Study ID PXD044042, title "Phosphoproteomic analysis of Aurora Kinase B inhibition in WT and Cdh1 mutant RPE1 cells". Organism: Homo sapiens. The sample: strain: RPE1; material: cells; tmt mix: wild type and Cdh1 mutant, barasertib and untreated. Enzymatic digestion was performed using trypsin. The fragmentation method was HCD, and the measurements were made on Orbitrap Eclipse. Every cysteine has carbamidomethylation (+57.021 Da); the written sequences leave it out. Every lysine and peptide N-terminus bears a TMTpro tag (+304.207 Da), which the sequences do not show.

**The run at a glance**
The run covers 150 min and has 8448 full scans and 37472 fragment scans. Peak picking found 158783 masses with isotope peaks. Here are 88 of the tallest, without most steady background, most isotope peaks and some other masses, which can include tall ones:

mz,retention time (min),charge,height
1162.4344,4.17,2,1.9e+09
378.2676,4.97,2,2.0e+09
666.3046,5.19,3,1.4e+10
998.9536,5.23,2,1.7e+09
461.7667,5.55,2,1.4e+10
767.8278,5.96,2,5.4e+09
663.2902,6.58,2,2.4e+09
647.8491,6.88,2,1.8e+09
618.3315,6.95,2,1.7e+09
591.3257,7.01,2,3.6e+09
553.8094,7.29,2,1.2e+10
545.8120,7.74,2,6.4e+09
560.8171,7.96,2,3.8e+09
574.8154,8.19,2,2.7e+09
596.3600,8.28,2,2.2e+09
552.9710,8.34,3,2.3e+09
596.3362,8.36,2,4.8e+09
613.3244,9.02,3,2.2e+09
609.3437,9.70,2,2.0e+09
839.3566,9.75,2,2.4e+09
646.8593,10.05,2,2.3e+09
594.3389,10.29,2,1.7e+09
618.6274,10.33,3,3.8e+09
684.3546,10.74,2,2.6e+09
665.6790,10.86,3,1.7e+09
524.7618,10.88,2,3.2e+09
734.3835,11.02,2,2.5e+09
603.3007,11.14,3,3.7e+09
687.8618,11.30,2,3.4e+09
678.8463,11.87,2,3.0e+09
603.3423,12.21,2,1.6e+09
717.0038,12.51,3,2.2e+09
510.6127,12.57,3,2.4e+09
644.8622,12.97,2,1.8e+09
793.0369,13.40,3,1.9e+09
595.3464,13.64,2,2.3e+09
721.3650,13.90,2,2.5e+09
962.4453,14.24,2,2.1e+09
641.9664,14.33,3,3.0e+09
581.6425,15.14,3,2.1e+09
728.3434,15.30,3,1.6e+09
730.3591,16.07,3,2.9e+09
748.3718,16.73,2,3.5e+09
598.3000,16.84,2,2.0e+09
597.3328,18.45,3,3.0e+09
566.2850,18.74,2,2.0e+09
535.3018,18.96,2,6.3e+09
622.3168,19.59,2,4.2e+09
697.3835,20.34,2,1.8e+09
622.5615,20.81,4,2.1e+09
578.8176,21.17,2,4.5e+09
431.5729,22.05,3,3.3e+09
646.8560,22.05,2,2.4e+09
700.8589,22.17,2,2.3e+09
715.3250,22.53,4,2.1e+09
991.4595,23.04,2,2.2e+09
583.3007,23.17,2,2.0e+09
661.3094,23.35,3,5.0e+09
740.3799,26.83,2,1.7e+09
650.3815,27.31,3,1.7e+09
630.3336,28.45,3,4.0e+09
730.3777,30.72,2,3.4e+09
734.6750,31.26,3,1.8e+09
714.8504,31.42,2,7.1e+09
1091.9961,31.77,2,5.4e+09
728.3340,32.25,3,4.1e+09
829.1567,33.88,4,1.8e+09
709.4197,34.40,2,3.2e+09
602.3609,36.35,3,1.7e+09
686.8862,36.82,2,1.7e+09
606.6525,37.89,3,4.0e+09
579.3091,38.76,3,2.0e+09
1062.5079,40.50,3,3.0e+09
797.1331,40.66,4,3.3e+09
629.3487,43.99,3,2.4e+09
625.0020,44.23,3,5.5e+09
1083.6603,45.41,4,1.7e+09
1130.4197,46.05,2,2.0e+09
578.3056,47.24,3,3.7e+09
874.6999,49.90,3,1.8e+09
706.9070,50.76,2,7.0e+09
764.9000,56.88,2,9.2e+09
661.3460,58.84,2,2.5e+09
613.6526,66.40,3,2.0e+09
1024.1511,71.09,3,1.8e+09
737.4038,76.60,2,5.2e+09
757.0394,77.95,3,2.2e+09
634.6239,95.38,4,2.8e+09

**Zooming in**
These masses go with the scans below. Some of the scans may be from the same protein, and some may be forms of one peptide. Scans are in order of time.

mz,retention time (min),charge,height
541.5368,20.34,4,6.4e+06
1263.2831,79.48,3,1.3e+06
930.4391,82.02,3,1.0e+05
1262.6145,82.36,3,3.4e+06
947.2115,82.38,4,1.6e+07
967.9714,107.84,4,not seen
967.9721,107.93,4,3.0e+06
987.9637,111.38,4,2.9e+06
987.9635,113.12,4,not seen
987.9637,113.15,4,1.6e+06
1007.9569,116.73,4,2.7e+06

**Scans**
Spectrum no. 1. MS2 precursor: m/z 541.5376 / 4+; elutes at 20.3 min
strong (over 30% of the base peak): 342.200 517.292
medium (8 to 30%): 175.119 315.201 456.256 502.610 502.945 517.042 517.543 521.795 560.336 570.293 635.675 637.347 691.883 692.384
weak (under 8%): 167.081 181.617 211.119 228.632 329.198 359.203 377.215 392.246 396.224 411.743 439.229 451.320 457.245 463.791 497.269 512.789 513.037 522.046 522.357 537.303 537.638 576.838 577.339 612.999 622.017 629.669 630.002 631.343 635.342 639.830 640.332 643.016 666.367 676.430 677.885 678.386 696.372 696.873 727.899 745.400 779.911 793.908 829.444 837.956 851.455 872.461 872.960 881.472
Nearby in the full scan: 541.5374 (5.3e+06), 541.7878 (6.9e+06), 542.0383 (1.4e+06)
Leading candidate: SVS(ph)PLRPETEARPPSR 98%
From: Isoform 2 of Synaptopodin (SYNPO, Q8N3V7-2)
Annotation: 342.20 y(6)++, 456.26 y(4)+, 570.29 y(10)++, 517.04 precursor-H3PO4++++, 560.34 b(3)-H3PO4+, 692.38 b(10)-H3PO4++ isotope, 502.61 y(13)+++, 175.12 y(1)+, 691.88 b(10)-H3PO4++, 392.25 b(1)+, 457.25 y(8)++, 228.63 y(4)++, 696.87 y(12)-NH3++ isotope, 463.79 b(6)-H3PO4++, 359.20 y(3)+, 439.23 y(4)-NH3+, 640.33 y(11)-NH3++ isotope, 639.83 y(11)-NH3++, 666.37 y(6)-NH3+, 577.34 b(8)-H3PO4++ isotope, 696.37 y(12)-NH3++, 576.84 b(8)-H3PO4++

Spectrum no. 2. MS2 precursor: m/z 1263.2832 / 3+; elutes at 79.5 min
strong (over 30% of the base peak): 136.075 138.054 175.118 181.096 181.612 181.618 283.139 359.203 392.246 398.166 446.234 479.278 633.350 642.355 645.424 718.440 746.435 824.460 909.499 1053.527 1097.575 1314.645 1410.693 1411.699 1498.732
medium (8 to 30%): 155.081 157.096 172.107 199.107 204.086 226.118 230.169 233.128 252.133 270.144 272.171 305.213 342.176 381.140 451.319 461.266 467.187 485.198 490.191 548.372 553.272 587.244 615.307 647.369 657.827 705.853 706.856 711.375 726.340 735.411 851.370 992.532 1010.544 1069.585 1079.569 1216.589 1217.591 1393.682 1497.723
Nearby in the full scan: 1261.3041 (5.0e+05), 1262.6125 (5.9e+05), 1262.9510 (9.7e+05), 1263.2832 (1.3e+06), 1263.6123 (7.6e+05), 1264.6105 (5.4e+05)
Leading candidate: SSPGLYTSPGQDSLQPTAVSPPYGGDIS(ph)PVSPSR via the M+2 peak 99%
From: Isoform 2 of Synaptopodin (SYNPO, Q8N3V7-2) (or a close relative)
Annotation: 642.36 y(6)+, 746.44 b(5)+, 824.46 y(8)-H3PO4+, 359.20 y(3)+, 398.17 int. PGQD, 479.28 b(2)+, 1097.58 b(8)+, 909.50 b(6)+, 1411.70 y(14)-H3PO4+ isotope, 718.44 a(5)+, 392.25 b(1)+, 446.23 y(4)+, 633.35 b(4)+, 1498.73 y(15)-H3PO4+ isotope, 175.12 y(1)+, 1410.69 y(14)-H3PO4+, 136.08 immonium Y, 283.14 int. PGQ, 1053.53 y(11)-H3PO4+, 181.10 int. PT-H2O, 270.14 int. PTA, 1497.72 y(15)-H3PO4+, 705.85 y(14)-H3PO4++, 305.21 whole tag, 1010.54 b(7)+, 252.13 int. PTA-H2O, 711.38 y(7)-H3PO4+, 490.19 int. PYGGD, 1079.57 b(8)-H2O+, 226.12 int. QP, 587.24 int. PPYGGD, 1069.59 a(8)+, 485.20 int. PGQDS, 1217.59 y(12)-H3PO4+ isotope, 992.53 b(7)-H2O+, 155.08 int. PG, 1216.59 y(12)-H3PO4+, 342.18 y(3)-NH3+, 199.11 int. PT, 461.27 b(2)-H2O+

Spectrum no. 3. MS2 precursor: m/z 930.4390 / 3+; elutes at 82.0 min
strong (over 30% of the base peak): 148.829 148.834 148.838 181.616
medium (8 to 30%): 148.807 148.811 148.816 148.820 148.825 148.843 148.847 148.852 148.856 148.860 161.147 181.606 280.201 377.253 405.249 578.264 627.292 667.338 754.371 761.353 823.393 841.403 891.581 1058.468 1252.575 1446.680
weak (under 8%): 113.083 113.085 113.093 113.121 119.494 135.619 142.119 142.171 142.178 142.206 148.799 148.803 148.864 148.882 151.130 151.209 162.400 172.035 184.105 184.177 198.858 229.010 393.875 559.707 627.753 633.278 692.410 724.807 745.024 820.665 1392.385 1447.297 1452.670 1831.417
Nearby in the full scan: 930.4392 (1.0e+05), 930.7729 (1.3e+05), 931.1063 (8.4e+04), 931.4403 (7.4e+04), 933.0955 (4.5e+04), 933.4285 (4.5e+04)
Leading candidate: GSSMSSPPPLPPPPPMS(ph)PSWSER 90%
From: Isoform 2 of Synaptopodin (SYNPO, Q8N3V7-2)
Annotation: 823.39 b(6)-H2O+, 754.37 b(5)+, 761.35 y(6)+, 841.40 b(6)+, 1252.58 y(11)-H3PO4+, 667.34 b(4)+, 578.26 y(10)-H3PO4++, 1058.47 y(9)-H3PO4+, 1446.68 y(13)-H3PO4+

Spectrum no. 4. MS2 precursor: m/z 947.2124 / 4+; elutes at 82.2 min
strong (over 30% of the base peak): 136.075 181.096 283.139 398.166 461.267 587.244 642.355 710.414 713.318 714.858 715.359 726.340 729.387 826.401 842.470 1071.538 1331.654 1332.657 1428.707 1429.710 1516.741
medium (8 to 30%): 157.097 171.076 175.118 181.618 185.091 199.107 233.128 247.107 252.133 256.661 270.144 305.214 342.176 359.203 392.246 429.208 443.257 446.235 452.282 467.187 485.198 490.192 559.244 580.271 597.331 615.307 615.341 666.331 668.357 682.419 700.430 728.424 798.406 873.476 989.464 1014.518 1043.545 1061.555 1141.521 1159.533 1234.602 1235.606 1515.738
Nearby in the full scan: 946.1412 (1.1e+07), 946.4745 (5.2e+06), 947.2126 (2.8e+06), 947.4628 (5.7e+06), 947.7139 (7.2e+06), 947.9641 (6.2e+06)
Leading candidate: SS(ph)PGLYTSPGQDSLQPTAVSPPYGGDISPVSPSR 98%
From: Isoform 2 of Synaptopodin (SYNPO, Q8N3V7-2) (or a close relative)
Annotation: 461.27 b(2)-H3PO4+, 715.36 y(14)++ isotope, 136.08 immonium Y, 826.40 b(5)+, 1429.71 y(14)+ isotope, 713.32 b(4)+, 714.86 y(14)++, 398.17 int. PGQD, 842.47 y(8)+, 1332.66 y(13)+ isotope, 1428.71 y(14)+, 1331.65 y(13)+, 729.39 y(7)+, 642.36 y(6)+, 1071.54 y(11)+, 283.14 int. PGQ, 181.10 int. PT-H2O, 587.24 int. PPYGGD, 1516.74 y(15)+ isotope, 798.41 a(5)+, 446.24 y(4)+, 252.13 int. PTA-H2O, 1235.61 y(12)+ isotope, 1234.60 y(12)+, 359.20 y(3)+, 270.14 int. PTA, 342.18 y(3)-NH3+, 305.21 whole tag, 1515.74 y(15)+, 157.10 int. SP-CO, 559.24 b(2)+, 728.42 b(5)-H3PO4+, 485.20 int. PGQDS, 490.19 int. PYGGD, 392.25 b(1)+, 615.34 b(4)-H3PO4+, 989.46 b(6)+, 185.09 int. SP, 199.11 int. PT, 175.12 y(1)+, 666.33 y(13)++, 1014.52 y(10)+, 429.21 y(4)-NH3+, 1159.53 b(8)-H2O+

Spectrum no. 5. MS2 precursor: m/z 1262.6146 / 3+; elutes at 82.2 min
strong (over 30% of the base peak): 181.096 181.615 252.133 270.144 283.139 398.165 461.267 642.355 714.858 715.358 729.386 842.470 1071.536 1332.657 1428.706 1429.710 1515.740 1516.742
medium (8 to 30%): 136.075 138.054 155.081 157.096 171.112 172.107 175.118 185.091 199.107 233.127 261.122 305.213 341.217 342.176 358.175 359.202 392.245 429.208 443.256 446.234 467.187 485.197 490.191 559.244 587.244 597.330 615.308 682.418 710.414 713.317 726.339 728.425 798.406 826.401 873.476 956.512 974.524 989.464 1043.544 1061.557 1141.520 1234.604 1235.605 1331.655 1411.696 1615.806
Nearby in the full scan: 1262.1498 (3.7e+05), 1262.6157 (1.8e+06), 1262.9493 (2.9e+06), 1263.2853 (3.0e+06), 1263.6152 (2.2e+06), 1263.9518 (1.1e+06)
Same neutral mass as scan 4, in a different charge state and at about the same time. Recurring here: scan 4's y(7)+, y(8)+, y(11)+, y(12)+, y(13)+, y(14)+, y(14)++ and y(15)+.
Leading candidate: SS(ph)PGLYTSPGQDSLQPTAVSPPYGGDISPVSPSR 90%
From: Isoform 2 of Synaptopodin (SYNPO, Q8N3V7-2) (or a close relative)
Annotation: 461.27 b(2)-H3PO4+, 842.47 y(8)+, 1429.71 y(14)+ isotope, 1428.71 y(14)+, 398.17 int. PGQD, 1516.74 y(15)+ isotope, 715.36 y(14)++ isotope, 283.14 int. PGQ, 1332.66 y(13)+ isotope, 642.36 y(6)+, 181.10 int. PT-H2O, 714.86 y(14)++, 252.13 int. PTA-H2O, 729.39 y(7)+, 1515.74 y(15)+, 1071.54 y(11)+, 270.14 int. PTA, 1331.66 y(13)+, 359.20 y(3)+, 826.40 b(5)+, 587.24 int. PPYGGD, 446.23 y(4)+, 305.21 whole tag, 157.10 int. SP-CO, 485.20 int. PGQDS, 136.08 immonium Y, 233.13 int. PY-CO, 342.18 y(3)-NH3+, 989.46 b(6)+, 392.25 b(1)+, 1235.61 y(12)+ isotope, 185.09 int. SP, 798.41 a(5)+, 490.19 int. PYGGD, 1234.60 y(12)+, 199.11 int. PT, 713.32 b(4)+, 175.12 y(1)+, 728.43 b(5)-H3PO4+, 559.24 b(2)+, 155.08 int. PG, 429.21 y(4)-NH3+, 358.18 int. PPY, 171.11 int. GL, 261.12 int. PY

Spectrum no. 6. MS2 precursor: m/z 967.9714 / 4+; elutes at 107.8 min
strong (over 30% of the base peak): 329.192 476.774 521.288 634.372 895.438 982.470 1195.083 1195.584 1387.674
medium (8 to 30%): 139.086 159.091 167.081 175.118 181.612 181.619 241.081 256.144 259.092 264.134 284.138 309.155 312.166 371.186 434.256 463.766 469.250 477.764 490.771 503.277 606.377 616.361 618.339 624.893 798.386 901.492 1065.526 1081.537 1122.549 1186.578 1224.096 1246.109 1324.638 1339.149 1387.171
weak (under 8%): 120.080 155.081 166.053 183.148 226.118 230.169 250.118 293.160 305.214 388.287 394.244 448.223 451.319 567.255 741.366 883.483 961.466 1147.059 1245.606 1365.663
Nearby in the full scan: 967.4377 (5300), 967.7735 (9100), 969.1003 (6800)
Leading candidate: ESLPTS(ph)PPWTPGASRPPSSLDGWVSPGPWEPGR 65%; alternatively ESLPT(ph)SPPWTPGASRPPSSLDGWVSPGPWEPGR 25%
From: Isoform 2 of Synaptopodin (SYNPO, Q8N3V7-2)
Annotation (first sequence): 634.37 b(3)+, 1195.58 y(23)++ isotope, 521.29 b(2)+, 1195.08 y(23)++, 329.19 y(3)+, 895.44 y(8)+, 982.47 y(9)+, 1324.64 y(12)+, 901.49 b(6)-H3PO4+, 606.38 a(3)+, 1246.11 y(24)++ isotope, 159.09 immonium W, 434.26 b(1)+, 616.36 b(3)-H2O+, 1081.54 y(10)+, 798.39 y(7)+, 312.17 y(3)-NH3+, 284.14 int. PW, 1387.17 y(26)++, 469.25 int. PGASR, 256.14 int. PW-CO, 175.12 y(1)+, 371.19 y(6)++, 503.28 b(2)-H2O+, 1186.58 y(23)-NH3++, 155.08 int. PG, 305.21 whole tag, 1245.61 y(24)++, 741.37 y(6)+, 567.26 int. PGPWE, 448.22 y(8)++, 226.12 int. PGA

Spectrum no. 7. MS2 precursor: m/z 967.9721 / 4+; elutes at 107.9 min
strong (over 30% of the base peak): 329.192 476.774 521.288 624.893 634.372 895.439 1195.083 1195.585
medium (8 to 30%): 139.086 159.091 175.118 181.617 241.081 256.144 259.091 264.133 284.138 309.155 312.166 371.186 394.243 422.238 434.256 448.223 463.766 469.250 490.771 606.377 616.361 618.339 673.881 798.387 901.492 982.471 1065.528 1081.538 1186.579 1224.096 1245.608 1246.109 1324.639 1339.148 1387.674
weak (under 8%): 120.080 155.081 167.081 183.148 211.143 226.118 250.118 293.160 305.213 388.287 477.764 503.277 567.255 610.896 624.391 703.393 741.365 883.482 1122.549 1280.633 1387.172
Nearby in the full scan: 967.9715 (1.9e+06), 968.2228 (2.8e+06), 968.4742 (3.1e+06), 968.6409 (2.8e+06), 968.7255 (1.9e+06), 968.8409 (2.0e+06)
Leading candidate: ESLPTS(ph)PPWTPGASRPPSSLDGWVSPGPWEPGR 65%; alternatively ESLPT(ph)SPPWTPGASRPPSSLDGWVSPGPWEPGR 25%
From: Isoform 2 of Synaptopodin (SYNPO, Q8N3V7-2)
Annotation (first sequence): 634.37 b(3)+, 1195.59 y(23)++ isotope, 1195.08 y(23)++, 521.29 b(2)+, 329.19 y(3)+, 895.44 y(8)+, 982.47 y(9)+, 901.49 b(6)-H3PO4+, 1324.64 y(12)+, 606.38 a(3)+, 616.36 b(3)-H2O+, 159.09 immonium W, 1246.11 y(24)++ isotope, 434.26 b(1)+, 798.39 y(7)+, 1081.54 y(10)+, 284.14 int. PW, 312.17 y(3)-NH3+, 256.14 int. PW-CO, 175.12 y(1)+, 1186.58 y(23)-NH3++, 469.25 int. PGASR, 1245.61 y(24)++, 448.22 y(8)++, 371.19 y(6)++, 305.21 whole tag, 741.37 y(6)+, 1387.17 y(26)++, 211.14 int. LP, 226.12 int. PGA, 503.28 b(2)-H2O+, 183.15 int. LP-CO, 155.08 int. PG, 567.26 int. PGPWE

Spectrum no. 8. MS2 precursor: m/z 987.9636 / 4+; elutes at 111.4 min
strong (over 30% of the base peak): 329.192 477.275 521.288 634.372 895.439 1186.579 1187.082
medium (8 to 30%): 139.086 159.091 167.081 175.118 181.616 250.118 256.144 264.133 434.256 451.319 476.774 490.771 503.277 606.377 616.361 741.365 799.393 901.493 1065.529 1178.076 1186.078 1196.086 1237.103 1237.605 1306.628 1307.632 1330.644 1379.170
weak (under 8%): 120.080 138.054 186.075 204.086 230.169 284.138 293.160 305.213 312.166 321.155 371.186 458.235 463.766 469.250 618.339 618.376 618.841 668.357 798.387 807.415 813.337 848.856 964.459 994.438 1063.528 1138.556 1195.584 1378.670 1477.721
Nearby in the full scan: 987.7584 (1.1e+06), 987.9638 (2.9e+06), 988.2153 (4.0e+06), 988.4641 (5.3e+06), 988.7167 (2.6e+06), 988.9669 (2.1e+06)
Leading candidate: ESLPTS(ph)PPWTPGASRPPSSLDGWVS(ph)PGPWEPGR 65%; alternatively ESLPT(ph)SPPWTPGASRPPSSLDGWVS(ph)PGPWEPGR 15%; alternatively ESLPTSPPWT(ph)PGASRPPSSLDGWVS(ph)PGPWEPGR 5%
From: Isoform 2 of Synaptopodin (SYNPO, Q8N3V7-2)
Annotation (first sequence): 634.37 b(3)+, 329.19 y(3)+, 521.29 b(2)+, 895.44 y(8)+, 606.38 a(3)+, 901.49 b(6)-H3PO4+, 616.36 b(3)-H2O+, 159.09 immonium W, 175.12 y(1)+, 434.26 b(1)+, 1306.63 y(12)-H3PO4+, 741.37 y(6)+, 1186.08 y(23)-H3PO4++, 256.14 int. PW-CO, 503.28 b(2)-H2O+, 284.14 int. PW, 312.17 y(3)-NH3+, 469.25 int. PGASR, 798.39 y(7)+, 964.46 y(9)-H3PO4+, 305.21 whole tag, 371.19 y(6)++, 1063.53 y(10)-H3PO4+, 458.24 y(4)+

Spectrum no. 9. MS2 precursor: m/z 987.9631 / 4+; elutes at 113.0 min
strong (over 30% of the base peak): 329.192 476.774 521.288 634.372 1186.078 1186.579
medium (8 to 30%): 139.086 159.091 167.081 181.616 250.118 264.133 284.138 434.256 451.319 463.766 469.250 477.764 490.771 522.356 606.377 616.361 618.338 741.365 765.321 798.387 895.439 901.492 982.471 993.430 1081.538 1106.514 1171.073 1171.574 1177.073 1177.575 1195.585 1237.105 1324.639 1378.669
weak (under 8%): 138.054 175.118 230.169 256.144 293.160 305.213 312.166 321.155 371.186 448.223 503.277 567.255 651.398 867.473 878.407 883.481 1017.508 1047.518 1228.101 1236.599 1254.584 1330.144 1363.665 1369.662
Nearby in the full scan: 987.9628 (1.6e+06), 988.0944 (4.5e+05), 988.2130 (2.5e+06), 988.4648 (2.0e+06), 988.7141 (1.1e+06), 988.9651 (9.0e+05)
Leading candidate: ESLPTS(ph)PPWTPGAS(ph)RPPSSLDGWVSPGPWEPGR 25%; alternatively ESLPTS(ph)PPWTPGASRPPSS(ph)LDGWVSPGPWEPGR 20%; alternatively ESLPTS(ph)PPWTPGASRPPS(ph)SLDGWVSPGPWEPGR 20%; alternatively ESLPTS(ph)PPWT(ph)PGASRPPSSLDGWVSPGPWEPGR 5%
From: Isoform 2 of Synaptopodin (SYNPO, Q8N3V7-2), if the peptide is right
Annotation (first sequence): 634.37 b(3)+, 1186.58 y(23)-H3PO4++ isotope, 521.29 b(2)+, 329.19 y(3)+, 1186.08 y(23)-H3PO4++, 1324.64 y(12)+, 895.44 y(8)+, 901.49 b(6)-H3PO4+, 606.38 a(3)+, 982.47 y(9)+, 616.36 b(3)-H2O+, 434.26 b(1)+, 1237.11 y(24)-H3PO4++ isotope, 159.09 immonium W, 1081.54 y(10)+, 284.14 int. PW, 741.37 y(6)+, 798.39 y(7)+, 312.17 y(3)-NH3+, 256.14 int. PW-CO, 503.28 b(2)-H2O+, 1236.60 y(24)-H3PO4++, 175.12 y(1)+, 371.19 y(6)++, 878.41 y(8)-NH3+, 448.22 y(8)++, 567.26 int. PGPWE, 305.21 whole tag

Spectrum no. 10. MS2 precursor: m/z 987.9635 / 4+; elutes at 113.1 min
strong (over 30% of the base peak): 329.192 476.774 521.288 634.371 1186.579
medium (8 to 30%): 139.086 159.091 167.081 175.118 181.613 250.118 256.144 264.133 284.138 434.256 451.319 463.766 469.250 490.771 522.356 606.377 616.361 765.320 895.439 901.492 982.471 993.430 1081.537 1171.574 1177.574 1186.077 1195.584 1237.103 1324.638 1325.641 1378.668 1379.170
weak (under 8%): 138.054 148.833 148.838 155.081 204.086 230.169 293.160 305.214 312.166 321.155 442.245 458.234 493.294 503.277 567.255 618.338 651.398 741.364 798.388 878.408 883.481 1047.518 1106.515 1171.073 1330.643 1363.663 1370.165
Leading candidate: ESLPTS(ph)PPWTPGAS(ph)RPPSSLDGWVSPGPWEPGR 20%; alternatively ESLPTS(ph)PPWTPGASRPPSS(ph)LDGWVSPGPWEPGR 20%; alternatively ESLPTS(ph)PPWTPGASRPPS(ph)SLDGWVSPGPWEPGR 20%; alternatively ESLPTS(ph)PPWT(ph)PGASRPPSSLDGWVSPGPWEPGR 5%
From: Isoform 2 of Synaptopodin (SYNPO, Q8N3V7-2), if the peptide is right
Annotation (first sequence): 634.37 b(3)+, 521.29 b(2)+, 329.19 y(3)+, 895.44 y(8)+, 606.38 a(3)+, 1325.64 y(12)+ isotope, 901.49 b(6)-H3PO4+, 982.47 y(9)+, 1324.64 y(12)+, 616.36 b(3)-H2O+, 1186.08 y(23)-H3PO4++, 434.26 b(1)+, 256.14 int. PW-CO, 159.09 immonium W, 284.14 int. PW, 1081.54 y(10)+, 175.12 y(1)+, 312.17 y(3)-NH3+, 798.39 y(7)+, 503.28 b(2)-H2O+, 155.08 int. PG, 458.23 y(4)+, 567.26 int. PGPWE, 878.41 y(8)-NH3+, 305.21 whole tag, 741.36 y(6)+, 493.29 a(2)+

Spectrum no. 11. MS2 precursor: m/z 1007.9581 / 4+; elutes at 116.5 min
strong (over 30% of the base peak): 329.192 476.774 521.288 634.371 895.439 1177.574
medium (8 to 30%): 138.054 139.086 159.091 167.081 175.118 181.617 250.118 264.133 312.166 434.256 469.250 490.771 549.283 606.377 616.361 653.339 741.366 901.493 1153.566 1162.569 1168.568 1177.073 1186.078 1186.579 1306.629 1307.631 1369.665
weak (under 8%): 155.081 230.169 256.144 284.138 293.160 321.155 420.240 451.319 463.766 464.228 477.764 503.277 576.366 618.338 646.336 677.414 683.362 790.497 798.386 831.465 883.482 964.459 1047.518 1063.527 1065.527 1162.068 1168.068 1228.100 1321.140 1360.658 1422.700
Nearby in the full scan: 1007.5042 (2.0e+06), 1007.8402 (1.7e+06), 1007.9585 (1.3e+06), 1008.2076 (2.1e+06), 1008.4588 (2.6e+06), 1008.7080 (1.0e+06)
Leading candidate: ESLPTS(ph)PPWT(ph)PGASRPPSSLDGWVS(ph)PGPWEPGR 55%; alternatively ESLPT(ph)SPPWT(ph)PGASRPPSSLDGWVS(ph)PGPWEPGR 15%
From: Isoform 2 of Synaptopodin (SYNPO, Q8N3V7-2), if the peptide is right
Annotation (first sequence): 634.37 b(3)+, 521.29 b(2)+, 329.19 y(3)+, 895.44 y(8)+, 901.49 b(6)-H3PO4+, 606.38 a(3)+, 616.36 b(3)-H2O+, 1307.63 y(12)-H3PO4+ isotope, 1186.58 y(23)-H3PO4++ isotope, 1306.63 y(12)-H3PO4+, 434.26 b(1)+, 469.25 int. PGASR, 175.12 y(1)+, 741.37 y(6)+, 159.09 immonium W, 312.17 y(3)-NH3+, 1186.08 y(23)-H3PO4++, 256.14 int. PW-CO, 284.14 int. PW, 503.28 b(2)-H2O+, 964.46 y(9)-H3PO4+, 798.39 y(7)+, 1063.53 y(10)-H3PO4+, 155.08 int. PG

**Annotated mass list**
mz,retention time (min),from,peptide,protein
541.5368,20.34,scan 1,SVS(ph)PLRPETEARPPSR,SYNPO
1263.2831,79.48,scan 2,SSPGLYTSPGQDSLQPTAVSPPYGGDIS(ph)PVSPSR via the M+2 peak,SYNPO (or a close relative)
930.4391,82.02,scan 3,GSSMSSPPPLPPPPPMS(ph)PSWSER,SYNPO
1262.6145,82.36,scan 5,SS(ph)PGLYTSPGQDSLQPTAVSPPYGGDISPVSPSR,SYNPO (or a close relative)
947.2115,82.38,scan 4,SS(ph)PGLYTSPGQDSLQPTAVSPPYGGDISPVSPSR,SYNPO (or a close relative)
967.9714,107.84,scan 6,ESLPTS(ph)PPWTPGASRPPSSLDGWVSPGPWEPGR (site uncertain),SYNPO
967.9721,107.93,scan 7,ESLPTS(ph)PPWTPGASRPPSSLDGWVSPGPWEPGR (site uncertain),SYNPO
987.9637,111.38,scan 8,ESLPTS(ph)PPWTPGASRPPSSLDGWVS(ph)PGPWEPGR (site uncertain),SYNPO
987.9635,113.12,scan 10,ESLPTS(ph)PPWTPGAS(ph)RPPSSLDGWVSPGPWEPGR (only a guess),"SYNPO, if the peptide is right"
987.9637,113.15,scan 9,ESLPTS(ph)PPWTPGAS(ph)RPPSSLDGWVSPGPWEPGR (only a guess),"SYNPO, if the peptide is right"
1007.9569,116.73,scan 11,ESLPTS(ph)PPWT(ph)PGASRPPSSLDGWVS(ph)PGPWEPGR (uncertain),"SYNPO, if the peptide is right"

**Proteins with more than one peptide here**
- Scans 1, 2, 3, 4, 5, 6, 7 and 8: 4 peptides of Isoform 2 of Synaptopodin (SYNPO, Q8N3V7-2). These scans cover residues 619-652 and 680-751 of its 903 residues. 1 of the peptides could also come from a close relative. Scans 9, 10 and 11 may belong here too.